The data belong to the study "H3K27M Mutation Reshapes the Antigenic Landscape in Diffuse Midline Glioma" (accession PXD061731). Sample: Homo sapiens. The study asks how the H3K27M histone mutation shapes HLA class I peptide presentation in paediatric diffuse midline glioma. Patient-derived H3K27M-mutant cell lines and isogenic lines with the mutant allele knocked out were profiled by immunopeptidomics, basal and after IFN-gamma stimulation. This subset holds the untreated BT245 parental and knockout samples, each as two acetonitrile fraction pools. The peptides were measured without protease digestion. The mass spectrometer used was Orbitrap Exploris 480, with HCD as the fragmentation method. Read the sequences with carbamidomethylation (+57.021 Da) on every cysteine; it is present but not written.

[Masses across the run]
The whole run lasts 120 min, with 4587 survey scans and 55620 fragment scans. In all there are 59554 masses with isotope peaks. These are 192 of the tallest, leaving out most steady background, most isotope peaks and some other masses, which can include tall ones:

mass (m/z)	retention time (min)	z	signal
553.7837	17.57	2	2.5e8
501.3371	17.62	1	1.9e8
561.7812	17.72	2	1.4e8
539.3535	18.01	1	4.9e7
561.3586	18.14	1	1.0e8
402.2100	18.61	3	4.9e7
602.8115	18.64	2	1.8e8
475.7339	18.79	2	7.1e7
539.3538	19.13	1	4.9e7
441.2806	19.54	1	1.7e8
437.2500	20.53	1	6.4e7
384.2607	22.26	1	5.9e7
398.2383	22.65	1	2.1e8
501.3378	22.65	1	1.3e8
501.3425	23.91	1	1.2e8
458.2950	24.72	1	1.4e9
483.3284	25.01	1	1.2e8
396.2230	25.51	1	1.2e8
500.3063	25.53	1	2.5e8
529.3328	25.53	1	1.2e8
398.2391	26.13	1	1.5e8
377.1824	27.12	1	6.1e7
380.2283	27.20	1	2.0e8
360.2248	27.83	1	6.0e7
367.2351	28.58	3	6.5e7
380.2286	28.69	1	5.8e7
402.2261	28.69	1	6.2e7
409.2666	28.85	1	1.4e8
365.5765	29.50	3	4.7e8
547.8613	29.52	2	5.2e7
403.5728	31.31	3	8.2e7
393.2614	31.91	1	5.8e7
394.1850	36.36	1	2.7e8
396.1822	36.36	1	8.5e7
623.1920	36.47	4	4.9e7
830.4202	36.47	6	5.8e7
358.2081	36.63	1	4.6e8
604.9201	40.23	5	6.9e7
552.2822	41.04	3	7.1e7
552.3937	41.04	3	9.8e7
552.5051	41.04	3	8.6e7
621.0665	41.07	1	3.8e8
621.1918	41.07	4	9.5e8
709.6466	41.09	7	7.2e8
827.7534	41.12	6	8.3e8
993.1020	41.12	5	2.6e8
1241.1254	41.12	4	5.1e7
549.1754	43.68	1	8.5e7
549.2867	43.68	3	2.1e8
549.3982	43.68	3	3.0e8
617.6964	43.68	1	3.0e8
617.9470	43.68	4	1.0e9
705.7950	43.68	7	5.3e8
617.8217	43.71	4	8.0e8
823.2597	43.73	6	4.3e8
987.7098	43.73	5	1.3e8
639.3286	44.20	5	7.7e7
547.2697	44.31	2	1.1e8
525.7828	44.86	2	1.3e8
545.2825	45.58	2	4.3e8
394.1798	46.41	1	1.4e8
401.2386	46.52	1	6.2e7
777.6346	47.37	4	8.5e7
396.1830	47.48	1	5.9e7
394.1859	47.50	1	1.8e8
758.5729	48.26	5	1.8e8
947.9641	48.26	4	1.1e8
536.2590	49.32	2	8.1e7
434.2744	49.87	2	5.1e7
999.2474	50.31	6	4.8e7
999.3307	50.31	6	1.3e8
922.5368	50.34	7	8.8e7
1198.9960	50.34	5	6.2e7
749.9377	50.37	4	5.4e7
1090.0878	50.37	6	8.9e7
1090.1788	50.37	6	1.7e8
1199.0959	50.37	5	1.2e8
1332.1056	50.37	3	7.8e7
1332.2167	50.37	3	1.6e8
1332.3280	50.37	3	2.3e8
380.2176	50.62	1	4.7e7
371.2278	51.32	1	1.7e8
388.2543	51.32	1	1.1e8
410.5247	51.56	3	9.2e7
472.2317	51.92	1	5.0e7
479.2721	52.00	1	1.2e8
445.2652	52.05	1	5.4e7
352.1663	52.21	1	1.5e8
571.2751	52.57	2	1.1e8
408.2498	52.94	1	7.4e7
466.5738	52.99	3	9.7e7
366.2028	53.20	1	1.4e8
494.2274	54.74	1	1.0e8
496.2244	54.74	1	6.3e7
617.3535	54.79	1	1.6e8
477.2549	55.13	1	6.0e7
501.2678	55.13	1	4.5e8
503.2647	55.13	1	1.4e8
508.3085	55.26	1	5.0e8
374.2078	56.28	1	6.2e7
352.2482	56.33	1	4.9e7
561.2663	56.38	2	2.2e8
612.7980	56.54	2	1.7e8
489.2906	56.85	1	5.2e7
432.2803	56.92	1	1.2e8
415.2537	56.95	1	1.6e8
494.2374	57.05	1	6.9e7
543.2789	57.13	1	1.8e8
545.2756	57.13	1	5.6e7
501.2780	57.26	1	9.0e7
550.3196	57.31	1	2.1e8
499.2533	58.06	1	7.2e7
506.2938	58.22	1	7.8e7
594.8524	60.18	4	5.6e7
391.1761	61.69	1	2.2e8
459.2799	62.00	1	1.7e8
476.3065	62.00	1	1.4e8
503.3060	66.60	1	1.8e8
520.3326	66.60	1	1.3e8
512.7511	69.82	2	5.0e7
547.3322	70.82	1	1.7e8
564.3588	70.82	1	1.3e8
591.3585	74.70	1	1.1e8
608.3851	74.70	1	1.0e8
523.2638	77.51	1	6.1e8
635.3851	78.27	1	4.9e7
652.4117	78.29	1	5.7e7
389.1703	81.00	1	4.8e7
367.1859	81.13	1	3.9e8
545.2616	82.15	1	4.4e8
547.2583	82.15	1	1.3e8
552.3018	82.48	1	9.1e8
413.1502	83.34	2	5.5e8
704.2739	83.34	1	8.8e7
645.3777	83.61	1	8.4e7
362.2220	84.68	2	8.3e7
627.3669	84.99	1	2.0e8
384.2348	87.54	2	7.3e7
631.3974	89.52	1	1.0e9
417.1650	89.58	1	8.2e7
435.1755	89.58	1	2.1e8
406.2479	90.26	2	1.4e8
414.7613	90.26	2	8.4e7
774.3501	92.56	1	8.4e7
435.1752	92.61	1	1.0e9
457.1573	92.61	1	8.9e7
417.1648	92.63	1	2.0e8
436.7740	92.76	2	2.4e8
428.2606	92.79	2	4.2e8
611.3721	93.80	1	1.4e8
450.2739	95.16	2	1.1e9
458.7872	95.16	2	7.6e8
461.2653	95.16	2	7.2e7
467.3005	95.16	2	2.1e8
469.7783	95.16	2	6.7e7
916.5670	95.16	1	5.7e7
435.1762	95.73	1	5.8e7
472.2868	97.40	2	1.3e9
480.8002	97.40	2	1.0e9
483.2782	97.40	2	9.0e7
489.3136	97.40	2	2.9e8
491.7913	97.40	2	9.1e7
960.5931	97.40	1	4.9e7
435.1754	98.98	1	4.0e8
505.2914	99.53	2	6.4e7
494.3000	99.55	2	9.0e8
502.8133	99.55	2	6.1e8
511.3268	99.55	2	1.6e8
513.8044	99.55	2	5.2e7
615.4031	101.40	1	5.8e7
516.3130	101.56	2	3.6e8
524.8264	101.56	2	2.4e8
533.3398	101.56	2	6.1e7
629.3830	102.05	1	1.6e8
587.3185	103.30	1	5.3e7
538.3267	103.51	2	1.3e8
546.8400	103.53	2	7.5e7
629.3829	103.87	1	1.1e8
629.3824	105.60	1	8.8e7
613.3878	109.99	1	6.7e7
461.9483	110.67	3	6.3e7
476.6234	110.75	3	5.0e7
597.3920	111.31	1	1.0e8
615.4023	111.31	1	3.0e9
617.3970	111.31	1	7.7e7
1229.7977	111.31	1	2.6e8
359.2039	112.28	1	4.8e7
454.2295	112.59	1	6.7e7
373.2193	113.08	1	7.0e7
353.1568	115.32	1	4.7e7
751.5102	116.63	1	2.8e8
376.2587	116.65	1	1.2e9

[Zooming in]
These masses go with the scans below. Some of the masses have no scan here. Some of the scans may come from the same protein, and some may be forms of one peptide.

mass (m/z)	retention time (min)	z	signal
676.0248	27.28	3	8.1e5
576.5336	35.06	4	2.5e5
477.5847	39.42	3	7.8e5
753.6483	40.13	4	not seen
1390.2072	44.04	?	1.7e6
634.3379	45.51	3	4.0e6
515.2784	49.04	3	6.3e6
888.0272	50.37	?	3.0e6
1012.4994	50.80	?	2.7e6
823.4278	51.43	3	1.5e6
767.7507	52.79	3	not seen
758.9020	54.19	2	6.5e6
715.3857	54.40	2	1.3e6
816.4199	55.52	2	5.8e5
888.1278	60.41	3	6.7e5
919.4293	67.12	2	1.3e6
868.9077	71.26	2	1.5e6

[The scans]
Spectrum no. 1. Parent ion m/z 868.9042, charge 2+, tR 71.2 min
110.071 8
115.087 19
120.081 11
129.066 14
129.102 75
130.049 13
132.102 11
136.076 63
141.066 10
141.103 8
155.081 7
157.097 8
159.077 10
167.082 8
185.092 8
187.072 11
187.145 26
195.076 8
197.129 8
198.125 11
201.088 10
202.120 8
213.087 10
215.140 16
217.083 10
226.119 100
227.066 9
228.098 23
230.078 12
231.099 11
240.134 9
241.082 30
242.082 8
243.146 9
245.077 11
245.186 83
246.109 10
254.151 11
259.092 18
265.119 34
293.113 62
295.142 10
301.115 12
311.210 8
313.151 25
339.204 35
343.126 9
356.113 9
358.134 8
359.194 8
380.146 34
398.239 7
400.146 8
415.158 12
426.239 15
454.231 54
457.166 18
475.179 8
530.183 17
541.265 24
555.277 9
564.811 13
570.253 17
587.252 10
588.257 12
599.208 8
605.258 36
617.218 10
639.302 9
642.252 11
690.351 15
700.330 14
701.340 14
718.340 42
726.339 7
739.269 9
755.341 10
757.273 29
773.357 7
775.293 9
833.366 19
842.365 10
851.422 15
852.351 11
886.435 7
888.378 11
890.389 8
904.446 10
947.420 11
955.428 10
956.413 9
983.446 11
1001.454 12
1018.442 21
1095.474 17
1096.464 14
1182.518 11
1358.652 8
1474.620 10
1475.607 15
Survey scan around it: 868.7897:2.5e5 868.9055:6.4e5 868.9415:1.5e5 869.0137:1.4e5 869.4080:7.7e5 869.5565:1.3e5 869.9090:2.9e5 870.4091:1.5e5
Ion assignments: 132.102 is y_1 +L, 245.186 is y_2 +L, 904.446 is y_11, 293.113 is b_2 +YE, 380.146 is b_3 +S, 605.258 is b_5 +PQ, 718.340 is b_6 +I, 833.366 is b_7 +D, 890.389 is b_8 +G, 947.420 is b_9 +G, 1018.442 is b_10 +A, 701.340 is y_8-H2O, 886.435 is y_11-H2O, 1001.454 is y_12-H2O, 587.252 is b_5-H2O, 700.330 is b_6-H2O, 1474.620 is b_16-H2O, 1475.607 is b_16-NH3, 265.119 is a_2, 690.351 is a_6, 228.098 is internal-SGT-H2O, 230.078 is internal-DGG, 246.109 is internal-SGT, 295.142 is internal-SPQ-H2O, 301.115 is internal-DGGA, 313.151 is internal-SPQ, 339.204 is internal-PQI, 359.194 is internal-SGTL, 454.231 is internal-PQID, 136.076 is Y immonium
Sequences that fit:
1) YESPQIDGGAGGDSGTLL (prob. 0.99)

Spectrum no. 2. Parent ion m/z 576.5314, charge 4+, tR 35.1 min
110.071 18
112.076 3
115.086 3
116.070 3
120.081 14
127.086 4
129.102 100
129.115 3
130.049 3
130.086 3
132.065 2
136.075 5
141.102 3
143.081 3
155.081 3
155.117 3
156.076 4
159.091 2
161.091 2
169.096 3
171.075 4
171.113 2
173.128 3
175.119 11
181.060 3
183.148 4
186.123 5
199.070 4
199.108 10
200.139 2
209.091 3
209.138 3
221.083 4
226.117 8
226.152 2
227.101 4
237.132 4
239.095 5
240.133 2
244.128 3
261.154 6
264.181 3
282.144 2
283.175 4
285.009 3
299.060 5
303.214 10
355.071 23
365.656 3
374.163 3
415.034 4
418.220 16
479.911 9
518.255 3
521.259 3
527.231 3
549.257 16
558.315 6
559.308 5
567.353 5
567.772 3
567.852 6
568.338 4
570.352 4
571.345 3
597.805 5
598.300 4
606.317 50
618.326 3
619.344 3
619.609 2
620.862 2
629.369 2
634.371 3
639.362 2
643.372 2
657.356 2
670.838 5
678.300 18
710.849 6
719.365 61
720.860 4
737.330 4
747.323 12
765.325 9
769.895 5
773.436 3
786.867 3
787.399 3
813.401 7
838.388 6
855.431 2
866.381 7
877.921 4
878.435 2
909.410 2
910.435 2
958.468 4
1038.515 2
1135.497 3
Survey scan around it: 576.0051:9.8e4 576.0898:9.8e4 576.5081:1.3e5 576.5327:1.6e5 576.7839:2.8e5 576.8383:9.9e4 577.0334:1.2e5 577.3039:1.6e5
Ion assignments: 175.119 is y_1 +R, 303.214 is y_2 +K, 618.326 is y_4 +WE, 958.468 is y_7 +PNE, 606.317 is y_9^2 +PR, 670.838 is y_10^2 +E, 719.365 is y_11^2 +P, 479.911 is y_11^3, 769.895 is y_12^2 +T, 813.401 is y_13^2 +S, 877.921 is y_14^2 +E, 418.220 is b_3 +RNF, 549.257 is b_4 +M, 678.300 is b_5 +E, 765.325 is b_6 +S, 866.381 is b_7 +T, 597.805 is y_9-NH3^2, 710.849 is y_11-NH3^2, 747.323 is b_6-H2O, 374.163 is b_6-H2O^2, 129.115 is a_1, 838.388 is a_7, 171.113 is internal-TP-CO, 199.108 is internal-TP, 209.091 is internal-PE-H2O, 227.101 is internal-PE, 120.081 is F immonium, 159.091 is W immonium
Sequences that fit:
1) RNFMESTPEPRPNEWEKR (prob. 0.99)

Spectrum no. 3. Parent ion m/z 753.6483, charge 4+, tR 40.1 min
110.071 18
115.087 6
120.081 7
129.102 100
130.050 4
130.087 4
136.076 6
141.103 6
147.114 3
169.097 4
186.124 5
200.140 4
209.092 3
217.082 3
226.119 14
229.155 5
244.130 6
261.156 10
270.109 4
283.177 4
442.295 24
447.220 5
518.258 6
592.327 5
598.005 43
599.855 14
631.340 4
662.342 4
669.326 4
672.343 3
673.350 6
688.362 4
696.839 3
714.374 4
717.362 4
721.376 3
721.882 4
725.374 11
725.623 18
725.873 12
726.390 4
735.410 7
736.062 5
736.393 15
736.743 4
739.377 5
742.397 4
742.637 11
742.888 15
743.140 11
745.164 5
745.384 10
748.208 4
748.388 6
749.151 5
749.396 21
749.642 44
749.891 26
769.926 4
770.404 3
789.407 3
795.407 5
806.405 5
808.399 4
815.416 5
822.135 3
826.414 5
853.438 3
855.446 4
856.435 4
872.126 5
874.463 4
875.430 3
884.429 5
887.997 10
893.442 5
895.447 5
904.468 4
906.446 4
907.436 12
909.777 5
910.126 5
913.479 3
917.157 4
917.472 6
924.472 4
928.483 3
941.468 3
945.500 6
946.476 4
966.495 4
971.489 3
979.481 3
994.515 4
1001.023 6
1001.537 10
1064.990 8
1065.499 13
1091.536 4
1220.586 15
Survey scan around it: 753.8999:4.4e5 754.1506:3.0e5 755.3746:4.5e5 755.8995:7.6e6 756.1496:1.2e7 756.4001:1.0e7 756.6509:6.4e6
Ion assignments: 229.155 is y_2 +PL, 442.295 is y_7^2, 599.855 is y_9^2 +WE, 769.926 is y_12^2 +PNE, 598.005 is y_14^3 +PR, 736.062 is y_18^3, 909.777 is y_22^3, 806.405 is b_6, 893.442 is b_7 +S, 447.220 is b_7^2, 1091.536 is b_9 +TP, 1220.586 is b_10 +E, 907.436 is b_15^2, 1064.990 is b_17^2 +WE, 928.483 is b_22^3, 887.997 is y_14-NH3^2, 1001.023 is y_16-NH3^2, 875.430 is b_7-H2O, 749.151 is precursor-H2O^4, 749.396 is precursor-NH3^4, 120.081 is F immonium, 749.642 is precursor-NH3^4+i, 749.891 is precursor-NH3^4+2i, 1065.499 is b_17^2+i
Sequences that fit:
1) KRNFMESTPEPRPNEWEKRRITPL (prob. 0.90)

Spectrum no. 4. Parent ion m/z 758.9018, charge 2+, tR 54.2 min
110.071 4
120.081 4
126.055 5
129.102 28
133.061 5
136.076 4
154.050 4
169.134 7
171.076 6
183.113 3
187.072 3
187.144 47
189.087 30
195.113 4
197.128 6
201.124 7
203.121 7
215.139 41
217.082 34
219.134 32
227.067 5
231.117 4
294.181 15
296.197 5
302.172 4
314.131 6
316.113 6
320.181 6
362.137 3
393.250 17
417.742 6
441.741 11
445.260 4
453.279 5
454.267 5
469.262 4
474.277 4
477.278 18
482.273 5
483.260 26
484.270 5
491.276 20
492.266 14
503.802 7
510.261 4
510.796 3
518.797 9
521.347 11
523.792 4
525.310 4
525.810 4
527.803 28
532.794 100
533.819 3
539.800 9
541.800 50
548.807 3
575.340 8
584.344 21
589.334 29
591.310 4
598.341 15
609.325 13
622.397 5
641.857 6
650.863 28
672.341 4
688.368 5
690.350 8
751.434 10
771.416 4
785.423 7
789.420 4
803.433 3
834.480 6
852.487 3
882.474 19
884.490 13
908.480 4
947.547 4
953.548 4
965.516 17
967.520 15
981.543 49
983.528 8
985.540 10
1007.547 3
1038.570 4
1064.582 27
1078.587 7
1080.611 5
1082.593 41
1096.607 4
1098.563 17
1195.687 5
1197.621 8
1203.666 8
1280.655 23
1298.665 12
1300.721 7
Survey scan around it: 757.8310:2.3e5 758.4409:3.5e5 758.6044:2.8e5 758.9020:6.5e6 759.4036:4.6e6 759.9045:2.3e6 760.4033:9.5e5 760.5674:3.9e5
Ion assignments: 219.134 is y_2 +IS, 320.181 is y_3 +T, 908.480 is y_8, 1007.547 is y_9 +V, 1203.666 is y_11 +PV, 1300.721 is y_12 +P, 650.863 is y_12^2, 217.082 is b_2 +SE, 314.131 is b_3 +P, 510.261 is b_5 +PV, 609.325 is b_6 +V, 967.520 is b_9 +KTE, 1098.563 is b_10 +M, 1197.621 is b_11 +V, 1298.665 is b_12 +T, 201.124 is y_2-H2O, 302.172 is y_3-H2O, 641.857 is y_12-H2O^2, 591.310 is b_6-H2O, 1280.655 is b_12-H2O, 189.087 is a_2, 294.181 is internal-PPV, 296.197 is internal-PVV, 362.137 is internal-TEM, 393.250 is internal-PPVV, 521.347 is internal-PPVVK, 622.397 is internal-PPVVKT
Sequences that fit:
1) SEPPVVKTEMVTIS (prob. 0.99)

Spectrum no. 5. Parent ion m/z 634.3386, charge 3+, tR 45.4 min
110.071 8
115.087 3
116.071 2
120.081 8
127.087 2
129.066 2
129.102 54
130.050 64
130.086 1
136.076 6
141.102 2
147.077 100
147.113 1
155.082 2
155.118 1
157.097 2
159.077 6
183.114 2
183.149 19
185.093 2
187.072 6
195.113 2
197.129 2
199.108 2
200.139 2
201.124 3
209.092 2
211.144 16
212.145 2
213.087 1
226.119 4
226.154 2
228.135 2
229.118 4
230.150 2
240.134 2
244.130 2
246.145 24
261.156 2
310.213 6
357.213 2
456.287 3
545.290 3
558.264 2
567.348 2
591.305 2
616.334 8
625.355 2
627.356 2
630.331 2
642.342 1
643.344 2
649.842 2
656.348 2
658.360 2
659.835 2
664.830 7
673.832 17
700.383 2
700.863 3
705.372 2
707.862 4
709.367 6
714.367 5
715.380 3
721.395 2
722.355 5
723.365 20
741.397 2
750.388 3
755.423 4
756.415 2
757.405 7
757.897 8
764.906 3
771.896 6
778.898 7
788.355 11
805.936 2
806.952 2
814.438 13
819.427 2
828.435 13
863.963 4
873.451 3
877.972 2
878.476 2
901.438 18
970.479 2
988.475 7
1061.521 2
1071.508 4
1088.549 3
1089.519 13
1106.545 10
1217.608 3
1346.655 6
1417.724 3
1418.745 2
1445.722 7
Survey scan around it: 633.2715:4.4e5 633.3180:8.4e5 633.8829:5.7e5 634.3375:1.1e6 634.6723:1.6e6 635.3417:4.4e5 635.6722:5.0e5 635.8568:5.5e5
Ion assignments: 147.077 is y_1 +Q, 246.145 is y_2 +V, 456.287 is y_4 +PI, 187.072 is b_2 +DA, 558.264 is b_5 +SQR, 788.355 is b_7 +TE, 901.438 is b_8 +I, 988.475 is b_9 +S, 1089.519 is b_10 +T, 1217.608 is b_11 +K, 1346.655 is b_12 +E, 673.832 is b_12^2, 1445.722 is b_13 +V, 723.365 is b_13^2, 771.896 is b_14^2 +P, 828.435 is b_15^2 +I, 877.972 is b_16^2 +V, 129.066 is y_1-H2O, 130.050 is y_1-NH3, 228.135 is y_2-H2O, 229.118 is y_2-NH3, 805.936 is y_14-NH3^2, 1071.508 is b_10-H2O, 664.830 is b_12-H2O^2, 714.367 is b_13-H2O^2, 819.427 is b_15-H2O^2, 159.077 is a_2, 1061.521 is a_10, 1417.724 is a_13, 183.114 is internal-IS-H2O, 183.149 is internal-PI-CO, 197.129 is internal-VP, 201.124 is internal-IS, 211.144 is internal-PI, 230.150 is internal-TK, 310.213 is internal-VPI, 357.213 is internal-KEV, 878.476 is b_16^2+i
Sequences that fit:
1) DASQRTEISTKEVPIVQ (prob. 0.99)

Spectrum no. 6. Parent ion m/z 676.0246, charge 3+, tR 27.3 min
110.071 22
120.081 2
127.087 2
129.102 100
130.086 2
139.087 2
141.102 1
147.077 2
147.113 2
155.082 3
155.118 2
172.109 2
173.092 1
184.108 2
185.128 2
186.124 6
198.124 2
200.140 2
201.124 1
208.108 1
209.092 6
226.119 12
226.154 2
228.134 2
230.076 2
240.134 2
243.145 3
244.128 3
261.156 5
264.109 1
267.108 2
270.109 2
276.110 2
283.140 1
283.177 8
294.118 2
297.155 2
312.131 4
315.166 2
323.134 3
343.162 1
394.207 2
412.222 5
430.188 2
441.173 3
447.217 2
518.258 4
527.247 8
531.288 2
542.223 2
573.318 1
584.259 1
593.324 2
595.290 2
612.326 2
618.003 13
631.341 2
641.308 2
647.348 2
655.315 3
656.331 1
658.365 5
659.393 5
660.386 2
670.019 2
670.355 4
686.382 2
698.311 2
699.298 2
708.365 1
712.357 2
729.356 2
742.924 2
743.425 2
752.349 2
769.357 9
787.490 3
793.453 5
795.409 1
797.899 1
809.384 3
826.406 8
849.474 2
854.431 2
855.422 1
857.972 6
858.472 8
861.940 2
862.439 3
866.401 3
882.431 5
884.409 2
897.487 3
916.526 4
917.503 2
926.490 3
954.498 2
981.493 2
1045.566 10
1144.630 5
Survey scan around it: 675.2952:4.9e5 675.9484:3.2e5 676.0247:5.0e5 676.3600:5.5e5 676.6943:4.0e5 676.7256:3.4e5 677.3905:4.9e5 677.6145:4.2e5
Ion assignments: 531.288 is y_5, 659.393 is y_6 +K, 787.490 is y_7 +K, 916.526 is y_8 +E, 1045.566 is y_9 +E, 1144.630 is y_10 +V, 686.382 is y_12^2 +NI, 742.924 is y_13^2 +L, 793.453 is y_14^2 +T, 857.972 is y_15^2 +E, 618.003 is y_16^3 +H, 312.131 is b_3 +SSH, 441.173 is b_4 +E, 542.223 is b_5 +T, 655.315 is b_6 +L, 769.357 is b_7 +N, 882.431 is b_8 +I, 981.493 is b_9 +V, 926.490 is b_16^2, 849.474 is y_15-NH3^2, 917.503 is y_16-H2O^2, 294.118 is b_3-H2O, 147.077 is a_2, 670.019 is precursor-H2O^3, 670.355 is precursor-NH3^3, 110.071 is H immonium, 743.425 is y_13^2+i, 858.472 is y_15^2+i
Sequences that fit:
1) SSHETLNIVEEKKRAEVG (prob. 0.99)

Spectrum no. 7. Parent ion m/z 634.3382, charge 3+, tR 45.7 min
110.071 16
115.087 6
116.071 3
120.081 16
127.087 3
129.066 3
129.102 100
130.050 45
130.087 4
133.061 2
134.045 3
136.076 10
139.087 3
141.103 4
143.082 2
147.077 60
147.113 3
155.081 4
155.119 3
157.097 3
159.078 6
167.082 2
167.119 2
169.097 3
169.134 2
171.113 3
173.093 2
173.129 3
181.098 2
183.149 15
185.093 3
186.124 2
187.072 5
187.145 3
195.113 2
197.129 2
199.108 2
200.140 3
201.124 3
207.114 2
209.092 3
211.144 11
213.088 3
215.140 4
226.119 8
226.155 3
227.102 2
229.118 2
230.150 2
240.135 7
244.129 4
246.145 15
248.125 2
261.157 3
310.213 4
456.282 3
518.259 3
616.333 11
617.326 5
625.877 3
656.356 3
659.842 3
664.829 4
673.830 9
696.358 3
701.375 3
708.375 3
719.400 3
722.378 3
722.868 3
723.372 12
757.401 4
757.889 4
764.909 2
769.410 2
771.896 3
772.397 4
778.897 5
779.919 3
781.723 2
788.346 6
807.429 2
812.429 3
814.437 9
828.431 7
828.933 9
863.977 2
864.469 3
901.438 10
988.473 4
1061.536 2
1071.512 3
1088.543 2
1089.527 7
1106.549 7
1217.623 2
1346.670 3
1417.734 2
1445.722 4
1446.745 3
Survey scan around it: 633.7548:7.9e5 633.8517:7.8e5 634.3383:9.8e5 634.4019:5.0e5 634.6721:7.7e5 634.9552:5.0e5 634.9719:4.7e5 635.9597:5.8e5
Same precursor as scan 5 and at about the same time. Recurring here: that scan's b_12^2, b_13, b_13^2, b_14^2, b_15^2, y_1, y_2 and y_4.
Ion assignments: 147.077 is y_1 +Q, 246.145 is y_2 +V, 456.282 is y_4 +PI, 187.072 is b_2 +DA, 788.346 is b_7, 901.438 is b_8 +I, 988.473 is b_9 +S, 1089.527 is b_10 +T, 1217.623 is b_11 +K, 1346.670 is b_12 +E, 673.830 is b_12^2, 1445.722 is b_13 +V, 723.372 is b_13^2, 771.896 is b_14^2 +P, 828.431 is b_15^2 +I, 129.066 is y_1-H2O, 130.050 is y_1-NH3, 229.118 is y_2-NH3, 1071.512 is b_10-H2O, 664.829 is b_12-H2O^2, 159.078 is a_2, 1417.734 is a_13, 310.213 is internal-VPI, 772.397 is b_14^2+i, 828.933 is b_15^2+i
Sequences that fit:
1) DASQRTEISTKEVPIVQ (prob. 0.99)

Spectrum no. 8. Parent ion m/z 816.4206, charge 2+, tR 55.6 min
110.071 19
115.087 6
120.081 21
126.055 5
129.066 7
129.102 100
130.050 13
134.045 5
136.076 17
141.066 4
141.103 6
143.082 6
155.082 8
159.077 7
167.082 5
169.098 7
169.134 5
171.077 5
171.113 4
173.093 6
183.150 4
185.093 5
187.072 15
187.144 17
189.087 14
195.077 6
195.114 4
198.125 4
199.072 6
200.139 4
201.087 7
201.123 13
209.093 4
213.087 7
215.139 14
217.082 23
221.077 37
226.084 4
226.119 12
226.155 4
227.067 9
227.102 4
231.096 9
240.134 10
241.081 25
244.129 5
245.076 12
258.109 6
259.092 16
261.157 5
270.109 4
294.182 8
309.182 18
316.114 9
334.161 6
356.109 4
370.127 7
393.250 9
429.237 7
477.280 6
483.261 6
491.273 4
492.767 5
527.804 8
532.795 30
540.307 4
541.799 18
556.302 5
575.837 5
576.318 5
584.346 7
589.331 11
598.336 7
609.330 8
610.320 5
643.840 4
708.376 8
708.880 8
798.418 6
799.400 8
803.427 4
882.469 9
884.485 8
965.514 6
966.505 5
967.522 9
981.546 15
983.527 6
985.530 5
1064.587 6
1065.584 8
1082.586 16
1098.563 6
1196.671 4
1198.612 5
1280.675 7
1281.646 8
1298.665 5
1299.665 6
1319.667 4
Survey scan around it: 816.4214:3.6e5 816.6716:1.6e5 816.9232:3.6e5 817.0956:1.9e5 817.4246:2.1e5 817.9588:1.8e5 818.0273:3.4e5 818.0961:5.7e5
Against scan 4, the neutral mass is about 115.04 Da heavier. The peaks in common include scan 4's b_2, b_6 and b_12. Shifted by that mass, divided by the ion's charge: scan 4's y_12^2 to 708.376 (y_13^2 here).
Ion assignments: 134.045 is y_1 +D, 221.077 is y_2 +S, 334.161 is y_3 +I, 708.376 is y_13^2, 217.082 is b_2 +SE, 609.330 is b_6, 1298.665 is b_12, 199.072 is b_2-H2O, 1281.646 is b_12-NH3, 189.087 is a_2, 708.880 is y_13^2+i, 1299.665 is b_12+i
Sequences that fit:
1) SEPPVVKTEMVTISD (prob. 0.90)

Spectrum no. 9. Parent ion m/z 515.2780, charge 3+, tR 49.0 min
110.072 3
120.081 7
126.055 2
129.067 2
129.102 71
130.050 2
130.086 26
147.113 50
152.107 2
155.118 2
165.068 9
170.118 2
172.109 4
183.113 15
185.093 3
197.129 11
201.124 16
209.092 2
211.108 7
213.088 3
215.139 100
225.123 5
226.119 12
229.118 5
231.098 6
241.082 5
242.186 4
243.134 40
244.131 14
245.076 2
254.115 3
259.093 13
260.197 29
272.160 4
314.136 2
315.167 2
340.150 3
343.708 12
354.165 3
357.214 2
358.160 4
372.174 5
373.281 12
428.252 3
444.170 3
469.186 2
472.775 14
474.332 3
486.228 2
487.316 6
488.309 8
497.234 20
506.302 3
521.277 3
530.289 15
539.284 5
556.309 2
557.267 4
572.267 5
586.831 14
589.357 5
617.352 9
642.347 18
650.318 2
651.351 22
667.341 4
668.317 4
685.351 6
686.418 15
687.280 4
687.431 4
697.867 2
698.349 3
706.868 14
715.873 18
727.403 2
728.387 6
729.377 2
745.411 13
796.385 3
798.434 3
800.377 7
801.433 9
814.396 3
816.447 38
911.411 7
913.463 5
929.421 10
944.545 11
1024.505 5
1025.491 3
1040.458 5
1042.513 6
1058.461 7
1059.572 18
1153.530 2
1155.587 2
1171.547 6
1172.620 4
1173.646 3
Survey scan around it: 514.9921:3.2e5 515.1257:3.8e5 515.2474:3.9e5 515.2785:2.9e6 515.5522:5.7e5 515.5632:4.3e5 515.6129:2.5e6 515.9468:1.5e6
Ion assignments: 147.113 is y_1 +K, 260.197 is y_2 +L, 373.281 is y_3 +I, 488.309 is y_4 +D, 617.352 is y_5 +E, 745.411 is y_6 +Q, 816.447 is y_7 +A, 944.545 is y_8 +K, 472.775 is y_8^2, 1059.572 is y_9 +D, 530.289 is y_9^2, 586.831 is y_10^2 +L, 651.351 is y_11^2 +E, 715.873 is y_12^2 +E, 243.134 is b_2 +LE, 372.174 is b_3 +E, 728.387 is b_6 +LDK, 1171.547 is b_10, 129.102 is y_1-H2O, 130.086 is y_1-NH3, 242.186 is y_2-H2O, 727.403 is y_6-H2O, 798.434 is y_7-H2O, 642.347 is y_11-H2O^2, 706.868 is y_12-H2O^2, 225.123 is b_2-H2O, 354.165 is b_3-H2O, 1153.530 is b_10-H2O, 215.139 is a_2, 201.124 is internal-LD-CO, 229.118 is internal-LD, 231.098 is internal-EE-CO, 241.082 is internal-EE-H2O, 244.131 is internal-DK, 245.076 is internal-ED, 259.093 is internal-EE, 315.167 is internal-DKA, 340.150 is internal-ELD-H2O, 357.214 is internal-LDK, 358.160 is internal-ELD, 428.252 is internal-LDKA, 444.170 is internal-AQED
Sequences that fit:
1) LEELDKAQEDILK (prob. 0.99)

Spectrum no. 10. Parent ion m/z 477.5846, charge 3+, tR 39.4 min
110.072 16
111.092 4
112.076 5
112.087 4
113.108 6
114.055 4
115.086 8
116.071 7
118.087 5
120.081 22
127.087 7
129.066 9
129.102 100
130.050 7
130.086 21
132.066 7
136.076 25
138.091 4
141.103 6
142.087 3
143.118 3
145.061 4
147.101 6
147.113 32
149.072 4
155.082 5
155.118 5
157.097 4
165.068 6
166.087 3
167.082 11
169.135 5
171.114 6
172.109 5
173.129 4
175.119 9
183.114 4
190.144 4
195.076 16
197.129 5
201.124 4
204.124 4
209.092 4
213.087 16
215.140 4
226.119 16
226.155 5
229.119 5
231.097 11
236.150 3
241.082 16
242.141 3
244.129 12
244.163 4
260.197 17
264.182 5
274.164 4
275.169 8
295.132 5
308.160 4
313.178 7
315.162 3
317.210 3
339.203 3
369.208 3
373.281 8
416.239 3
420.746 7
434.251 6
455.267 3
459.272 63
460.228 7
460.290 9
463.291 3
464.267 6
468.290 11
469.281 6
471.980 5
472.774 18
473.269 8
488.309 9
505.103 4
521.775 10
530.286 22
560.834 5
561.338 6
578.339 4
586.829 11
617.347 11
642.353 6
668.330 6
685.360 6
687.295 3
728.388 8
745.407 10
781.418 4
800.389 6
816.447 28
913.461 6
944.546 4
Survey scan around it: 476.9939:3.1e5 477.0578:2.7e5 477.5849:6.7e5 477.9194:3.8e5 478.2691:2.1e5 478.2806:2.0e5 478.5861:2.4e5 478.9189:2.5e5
Compared with scan 9, this peptide measures about 113.08 Da lighter. Recurring here: scan 9's y_4, y_5, y_6, y_7, y_8, y_8^2, y_9^2 and y_10^2.
Ion assignments: 147.113 is y_1 +K, 260.197 is y_2 +L, 373.281 is y_3 +I, 488.309 is y_4 +D, 617.347 is y_5 +E, 745.407 is y_6 +Q, 816.447 is y_7 +A, 944.546 is y_8 +K, 472.774 is y_8^2, 530.286 is y_9^2 +D, 586.829 is y_10^2 +L, 129.102 is y_1-H2O, 130.086 is y_1-NH3, 728.388 is y_6-NH3, 521.775 is y_9-NH3^2, 241.082 is b_2-H2O, 668.330 is b_6-H2O, 231.097 is a_2
Sequences that fit:
1) EELDKAQEDILK (prob. 0.99)

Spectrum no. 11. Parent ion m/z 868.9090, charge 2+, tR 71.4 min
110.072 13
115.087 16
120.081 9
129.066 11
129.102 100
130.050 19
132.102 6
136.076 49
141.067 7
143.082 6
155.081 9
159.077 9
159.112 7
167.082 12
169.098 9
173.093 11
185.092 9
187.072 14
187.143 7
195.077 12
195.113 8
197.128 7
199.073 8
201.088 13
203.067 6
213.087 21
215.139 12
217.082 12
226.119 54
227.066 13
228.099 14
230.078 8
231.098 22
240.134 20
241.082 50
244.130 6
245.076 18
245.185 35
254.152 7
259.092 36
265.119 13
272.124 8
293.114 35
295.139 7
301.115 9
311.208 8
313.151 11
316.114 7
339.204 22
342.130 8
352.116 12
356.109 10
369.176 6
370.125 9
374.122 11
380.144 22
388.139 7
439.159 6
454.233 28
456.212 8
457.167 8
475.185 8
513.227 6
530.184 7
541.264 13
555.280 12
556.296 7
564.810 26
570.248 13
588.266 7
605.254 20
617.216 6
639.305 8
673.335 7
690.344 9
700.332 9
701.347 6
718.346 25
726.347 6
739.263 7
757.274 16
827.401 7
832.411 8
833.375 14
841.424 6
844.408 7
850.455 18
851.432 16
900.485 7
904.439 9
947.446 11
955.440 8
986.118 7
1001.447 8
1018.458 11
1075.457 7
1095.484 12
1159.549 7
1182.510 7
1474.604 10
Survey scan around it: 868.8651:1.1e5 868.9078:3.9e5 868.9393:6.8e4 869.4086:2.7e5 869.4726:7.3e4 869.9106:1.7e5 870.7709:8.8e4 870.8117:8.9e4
Same precursor as scan 1 and at about the same time. The peaks in common include scan 1's b_3, b_5, b_6, b_7, b_10, y_1, y_2 and y_11.
Ion assignments: 132.102 is y_1 +L, 245.185 is y_2 +L, 904.439 is y_11, 293.114 is b_2 +YE, 380.144 is b_3 +S, 605.254 is b_5 +PQ, 718.346 is b_6 +I, 833.375 is b_7 +D, 1018.458 is b_10 +GGA, 1075.457 is b_11 +G, 701.347 is y_8-H2O, 1001.447 is y_12-H2O, 700.332 is b_6-H2O, 1474.604 is b_16-H2O, 265.119 is a_2, 690.344 is a_6, 230.078 is internal-DGG, 295.139 is internal-SPQ-H2O, 301.115 is internal-DGGA, 313.151 is internal-SPQ, 339.204 is internal-PQI, 454.233 is internal-PQID, 136.076 is Y immonium
Sequences that fit:
1) YESPQIDGGAGGDSGTLL (prob. 0.99)

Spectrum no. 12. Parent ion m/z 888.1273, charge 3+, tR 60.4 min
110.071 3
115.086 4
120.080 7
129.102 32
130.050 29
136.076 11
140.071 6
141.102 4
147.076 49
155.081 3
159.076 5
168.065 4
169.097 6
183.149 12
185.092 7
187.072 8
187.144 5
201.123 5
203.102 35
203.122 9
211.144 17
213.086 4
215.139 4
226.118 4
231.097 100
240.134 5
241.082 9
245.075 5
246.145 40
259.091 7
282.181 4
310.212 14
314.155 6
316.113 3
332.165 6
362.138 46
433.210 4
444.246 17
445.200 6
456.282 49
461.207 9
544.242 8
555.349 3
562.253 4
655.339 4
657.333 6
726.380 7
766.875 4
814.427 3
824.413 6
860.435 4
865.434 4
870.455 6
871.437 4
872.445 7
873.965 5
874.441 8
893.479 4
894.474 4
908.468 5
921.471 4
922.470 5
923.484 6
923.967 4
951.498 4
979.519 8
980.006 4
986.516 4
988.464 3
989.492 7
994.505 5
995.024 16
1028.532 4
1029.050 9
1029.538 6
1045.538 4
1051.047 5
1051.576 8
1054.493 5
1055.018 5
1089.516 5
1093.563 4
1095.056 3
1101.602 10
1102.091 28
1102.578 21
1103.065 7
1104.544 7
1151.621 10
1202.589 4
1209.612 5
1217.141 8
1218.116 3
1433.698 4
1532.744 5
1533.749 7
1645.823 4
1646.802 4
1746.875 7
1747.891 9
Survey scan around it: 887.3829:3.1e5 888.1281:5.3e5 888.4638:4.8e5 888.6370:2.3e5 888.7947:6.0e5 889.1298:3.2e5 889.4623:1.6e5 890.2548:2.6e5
Against scan 5, this peptide measures about 761.37 Da heavier. Shared peaks include that scan's y_1, y_2 and y_4. Shifted by that mass, divided by the ion's charge: that scan's b_12^2 to 1054.493 (b_19^2 here).
Ion assignments: 147.076 is y_1 +Q, 246.145 is y_2 +V, 456.282 is y_4 +PI, 555.349 is y_5 +V, 893.479 is y_16^2, 994.505 is y_18^2 +SD, 1051.047 is y_19^2 +I, 1101.602 is y_20^2 +T, 231.097 is b_2 +TE, 362.138 is b_3 +M, 461.207 is b_4 +V, 562.253 is b_5 +T, 1054.493 is b_19^2, 130.050 is y_1-NH3, 213.086 is b_2-H2O, 544.242 is b_5-H2O, 657.333 is b_6-H2O, 1095.056 is b_20-H2O^2, 203.102 is a_2, 433.210 is a_4, 159.076 is internal-AS, 183.149 is internal-PI-CO, 187.072 is internal-DA, 187.144 is internal-TI-CO, 201.123 is internal-VT, 211.144 is internal-PI, 215.139 is internal-TI, 310.212 is internal-VPI, 314.155 is internal-MVT-H2O, 332.165 is internal-MVT
Sequences that fit:
1) TEMVTISDASQRTEISTKEVPIVQ (prob. 0.90)

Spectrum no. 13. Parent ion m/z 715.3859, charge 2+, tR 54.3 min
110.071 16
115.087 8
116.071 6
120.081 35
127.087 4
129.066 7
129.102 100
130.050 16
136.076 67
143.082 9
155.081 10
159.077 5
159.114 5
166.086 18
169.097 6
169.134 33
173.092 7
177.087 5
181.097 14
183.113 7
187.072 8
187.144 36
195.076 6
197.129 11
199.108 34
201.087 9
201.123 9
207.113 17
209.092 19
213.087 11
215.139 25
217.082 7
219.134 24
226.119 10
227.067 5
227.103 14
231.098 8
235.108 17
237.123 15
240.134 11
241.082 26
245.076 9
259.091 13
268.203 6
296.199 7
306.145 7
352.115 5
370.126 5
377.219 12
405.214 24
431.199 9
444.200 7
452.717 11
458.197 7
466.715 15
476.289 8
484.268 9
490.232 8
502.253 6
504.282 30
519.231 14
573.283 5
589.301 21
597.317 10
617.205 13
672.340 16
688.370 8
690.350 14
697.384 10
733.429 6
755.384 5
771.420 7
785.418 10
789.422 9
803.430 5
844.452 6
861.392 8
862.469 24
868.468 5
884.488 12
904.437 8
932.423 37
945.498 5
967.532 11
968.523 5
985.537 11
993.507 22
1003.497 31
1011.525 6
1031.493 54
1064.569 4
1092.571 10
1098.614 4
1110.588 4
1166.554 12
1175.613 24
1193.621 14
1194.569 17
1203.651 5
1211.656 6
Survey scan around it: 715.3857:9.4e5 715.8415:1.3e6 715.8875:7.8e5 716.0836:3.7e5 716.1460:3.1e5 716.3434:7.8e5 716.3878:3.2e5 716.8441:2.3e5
Against scan 4, the neutral mass is about 87.03 Da lighter. Recurring here: scan 4's y_2 and y_11. Moved by the same mass: that scan's b_3 to 227.103 (b_2 here), b_10 to 1011.525 (b_9 here), b_11 to 1110.588 (b_10 here), b_12 to 1211.656 (b_11 here).
Ion assignments: 219.134 is y_2 +IS, 504.282 is y_9^2, 1203.651 is y_11 +PV, 227.103 is b_2 +EP, 1011.525 is b_9, 1110.588 is b_10 +V, 1211.656 is b_11 +T, 201.123 is y_2-H2O, 209.092 is b_2-H2O, 306.145 is b_3-H2O, 405.214 is b_4-H2O, 733.429 is b_7-H2O, 862.469 is b_8-H2O, 993.507 is b_9-H2O, 1092.571 is b_10-H2O, 1193.621 is b_11-H2O, 597.317 is b_11-H2O^2, 199.108 is a_2
Sequences that fit:
1) EPPVVKTEMVTIS (prob. 0.90)

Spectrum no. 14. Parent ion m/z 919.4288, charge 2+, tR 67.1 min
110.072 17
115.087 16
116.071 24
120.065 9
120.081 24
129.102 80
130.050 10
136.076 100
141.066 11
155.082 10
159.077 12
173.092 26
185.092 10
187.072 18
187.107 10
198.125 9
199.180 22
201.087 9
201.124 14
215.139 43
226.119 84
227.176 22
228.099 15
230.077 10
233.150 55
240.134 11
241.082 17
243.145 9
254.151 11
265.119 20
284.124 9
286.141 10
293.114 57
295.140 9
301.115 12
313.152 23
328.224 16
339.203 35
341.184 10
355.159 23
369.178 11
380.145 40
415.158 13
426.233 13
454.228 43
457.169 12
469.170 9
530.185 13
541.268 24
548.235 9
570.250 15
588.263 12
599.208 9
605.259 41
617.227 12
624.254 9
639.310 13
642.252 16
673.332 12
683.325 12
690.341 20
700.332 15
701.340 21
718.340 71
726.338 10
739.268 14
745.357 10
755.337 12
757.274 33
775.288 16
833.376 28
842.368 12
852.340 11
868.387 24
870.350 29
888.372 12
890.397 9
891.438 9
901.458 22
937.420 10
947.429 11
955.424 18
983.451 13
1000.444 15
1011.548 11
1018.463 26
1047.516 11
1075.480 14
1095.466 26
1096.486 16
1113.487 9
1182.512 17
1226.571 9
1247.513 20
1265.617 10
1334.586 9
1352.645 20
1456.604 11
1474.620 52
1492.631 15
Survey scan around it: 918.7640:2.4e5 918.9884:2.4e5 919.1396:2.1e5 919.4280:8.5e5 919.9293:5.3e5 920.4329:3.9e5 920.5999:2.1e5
Relative to scan 11, the neutral mass is about 101.04 Da heavier. Shared peaks include that scan's b_2, b_3, b_5, b_6, b_7, b_10 and b_11.
Ion assignments: 120.065 is y_1 +T, 233.150 is y_2 +L, 891.438 is y_10, 293.114 is b_2 +YE, 380.145 is b_3 +S, 605.259 is b_5 +PQ, 718.340 is b_6 +I, 833.376 is b_7 +D, 890.397 is b_8 +G, 947.429 is b_9 +G, 1018.463 is b_10 +A, 1075.480 is b_11 +G, 1247.513 is b_13 +GD, 1492.631 is b_16 +SGT, 215.139 is y_2-H2O, 328.224 is y_3-H2O, 700.332 is b_6-H2O, 1000.444 is b_10-H2O, 1474.620 is b_16-H2O, 265.119 is a_2, 230.077 is internal-DGG, 286.141 is internal-IDG, 295.140 is internal-SPQ-H2O, 301.115 is internal-DGGA, 313.152 is internal-SPQ, 339.203 is internal-PQI, 426.233 is internal-SPQI, 454.228 is internal-PQID, 136.076 is Y immonium
Sequences that fit:
1) YESPQIDGGAGGDSGTLLT (prob. 0.99)

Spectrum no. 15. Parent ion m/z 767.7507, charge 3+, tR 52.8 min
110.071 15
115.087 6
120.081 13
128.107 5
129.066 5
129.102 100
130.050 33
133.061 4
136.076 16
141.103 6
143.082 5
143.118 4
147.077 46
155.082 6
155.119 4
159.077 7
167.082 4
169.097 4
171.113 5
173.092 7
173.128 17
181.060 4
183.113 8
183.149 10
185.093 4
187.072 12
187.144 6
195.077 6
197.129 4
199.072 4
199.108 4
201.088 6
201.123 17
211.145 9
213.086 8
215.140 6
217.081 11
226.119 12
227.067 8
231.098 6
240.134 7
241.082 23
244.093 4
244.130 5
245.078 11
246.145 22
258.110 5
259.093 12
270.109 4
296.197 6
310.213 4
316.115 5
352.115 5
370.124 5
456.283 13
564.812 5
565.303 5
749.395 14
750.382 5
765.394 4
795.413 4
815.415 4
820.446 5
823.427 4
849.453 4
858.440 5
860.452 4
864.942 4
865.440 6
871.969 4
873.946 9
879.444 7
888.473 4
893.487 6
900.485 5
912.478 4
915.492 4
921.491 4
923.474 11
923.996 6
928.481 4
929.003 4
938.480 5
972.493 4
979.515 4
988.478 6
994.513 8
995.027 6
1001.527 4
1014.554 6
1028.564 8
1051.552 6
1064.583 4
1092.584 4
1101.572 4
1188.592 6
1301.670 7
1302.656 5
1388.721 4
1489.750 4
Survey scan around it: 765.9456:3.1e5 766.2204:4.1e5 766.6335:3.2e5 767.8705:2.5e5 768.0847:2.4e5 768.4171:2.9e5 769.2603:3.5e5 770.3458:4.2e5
Relative to scan 12, the neutral mass is about 361.13 Da lighter. The peaks in common include scan 12's y_1, y_2, y_4, y_16^2 and y_18^2. Shifted by that mass, divided by the ion's charge: scan 12's b_5 to 201.123 (b_2 here), b_19^2 to 873.946 (b_16^2 here).
Ion assignments: 147.077 is y_1 +Q, 246.145 is y_2 +V, 456.283 is y_4 +PI, 893.487 is y_16^2, 994.513 is y_18^2 +SD, 1101.572 is y_20^2 +TI, 201.123 is b_2 +VT, 1188.592 is b_11, 1301.670 is b_12 +I, 1388.721 is b_13 +S, 1489.750 is b_14 +T, 873.946 is b_16^2 +KE, 923.474 is b_17^2 +V, 1028.564 is b_19^2 +PI, 129.066 is y_1-H2O, 130.050 is y_1-NH3, 849.453 is y_15-NH3^2, 1092.584 is y_20-H2O^2, 183.113 is b_2-H2O, 296.197 is b_3-H2O, 864.942 is b_16-H2O^2, 865.440 is b_16-NH3^2, 173.128 is a_2, 310.213 is internal-VPI
Sequences that fit:
1) VTISDASQRTEISTKEVPIVQ (prob. 0.99)

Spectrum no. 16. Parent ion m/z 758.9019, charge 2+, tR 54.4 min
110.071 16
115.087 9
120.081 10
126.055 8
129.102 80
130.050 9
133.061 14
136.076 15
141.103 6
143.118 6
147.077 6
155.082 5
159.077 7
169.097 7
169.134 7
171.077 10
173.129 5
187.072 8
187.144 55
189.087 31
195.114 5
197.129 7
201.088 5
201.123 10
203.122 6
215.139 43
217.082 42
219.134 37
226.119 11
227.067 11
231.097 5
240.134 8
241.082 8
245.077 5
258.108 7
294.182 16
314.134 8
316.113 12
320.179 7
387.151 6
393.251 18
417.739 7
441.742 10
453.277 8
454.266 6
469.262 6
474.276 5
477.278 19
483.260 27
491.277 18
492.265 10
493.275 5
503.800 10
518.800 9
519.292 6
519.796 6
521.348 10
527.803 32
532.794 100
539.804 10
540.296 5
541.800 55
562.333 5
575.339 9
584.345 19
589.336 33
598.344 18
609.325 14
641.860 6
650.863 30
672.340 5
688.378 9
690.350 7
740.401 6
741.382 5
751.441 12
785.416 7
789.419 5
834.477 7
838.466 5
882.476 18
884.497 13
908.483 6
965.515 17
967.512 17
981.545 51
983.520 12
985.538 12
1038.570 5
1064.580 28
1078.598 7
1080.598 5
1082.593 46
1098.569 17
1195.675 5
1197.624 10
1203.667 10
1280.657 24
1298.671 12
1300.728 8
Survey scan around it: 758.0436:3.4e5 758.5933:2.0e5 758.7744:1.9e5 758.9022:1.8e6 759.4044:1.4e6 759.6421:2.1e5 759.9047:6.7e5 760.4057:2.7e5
The same precursor as scan 4 and at about the same time. The peaks in common include that scan's b_11, b_12, y_2, y_3, y_8, y_11, y_12 and y_12^2.
Ion assignments: 219.134 is y_2 +IS, 320.179 is y_3 +T, 908.483 is y_8, 1203.667 is y_11 +PVV, 1300.728 is y_12 +P, 650.863 is y_12^2, 217.082 is b_2 +SE, 314.134 is b_3 +P, 609.325 is b_6 +PVV, 838.466 is b_8 +KT, 967.512 is b_9 +E, 1098.569 is b_10 +M, 1197.624 is b_11 +V, 1298.671 is b_12 +T, 201.123 is y_2-H2O, 641.860 is y_12-H2O^2, 1280.657 is b_12-H2O, 189.087 is a_2
Sequences that fit:
1) SEPPVVKTEMVTIS (prob. 0.99)

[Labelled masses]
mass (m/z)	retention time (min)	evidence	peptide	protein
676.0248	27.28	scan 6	SSHETLNIVEEKKRAEVG	EPB41L2
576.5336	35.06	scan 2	RNFMESTPEPRPNEWEKR	EPB41L2
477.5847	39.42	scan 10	EELDKAQEDILK	EPB41L2
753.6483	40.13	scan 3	KRNFMESTPEPRPNEWEKRRITPL	EPB41L2
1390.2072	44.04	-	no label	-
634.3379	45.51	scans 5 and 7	DASQRTEISTKEVPIVQ	EPB41L2
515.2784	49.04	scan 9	LEELDKAQEDILK	EPB41L2
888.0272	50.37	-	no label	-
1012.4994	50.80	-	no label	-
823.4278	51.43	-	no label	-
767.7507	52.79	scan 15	VTISDASQRTEISTKEVPIVQ	EPB41L2
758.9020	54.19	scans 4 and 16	SEPPVVKTEMVTIS	EPB41L2
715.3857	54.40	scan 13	EPPVVKTEMVTIS	EPB41L2
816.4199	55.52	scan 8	SEPPVVKTEMVTISD	EPB41L2
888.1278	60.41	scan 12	TEMVTISDASQRTEISTKEVPIVQ	EPB41L2
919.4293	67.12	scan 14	YESPQIDGGAGGDSGTLLT	EPB41L2
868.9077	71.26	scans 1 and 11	YESPQIDGGAGGDSGTLL	EPB41L2

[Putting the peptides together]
- Scans 1, 2, 3, 4, 5, 6, 7, 8, 9, 10, 11, 12, 13, 14, 15 and 16: 13 peptides of Band 4.1-like protein 2 (EPB41L2, O43491). These scans cover residues 631-643, 652-675, 682-699, 868-898 and 906-924 of its 1005 residues.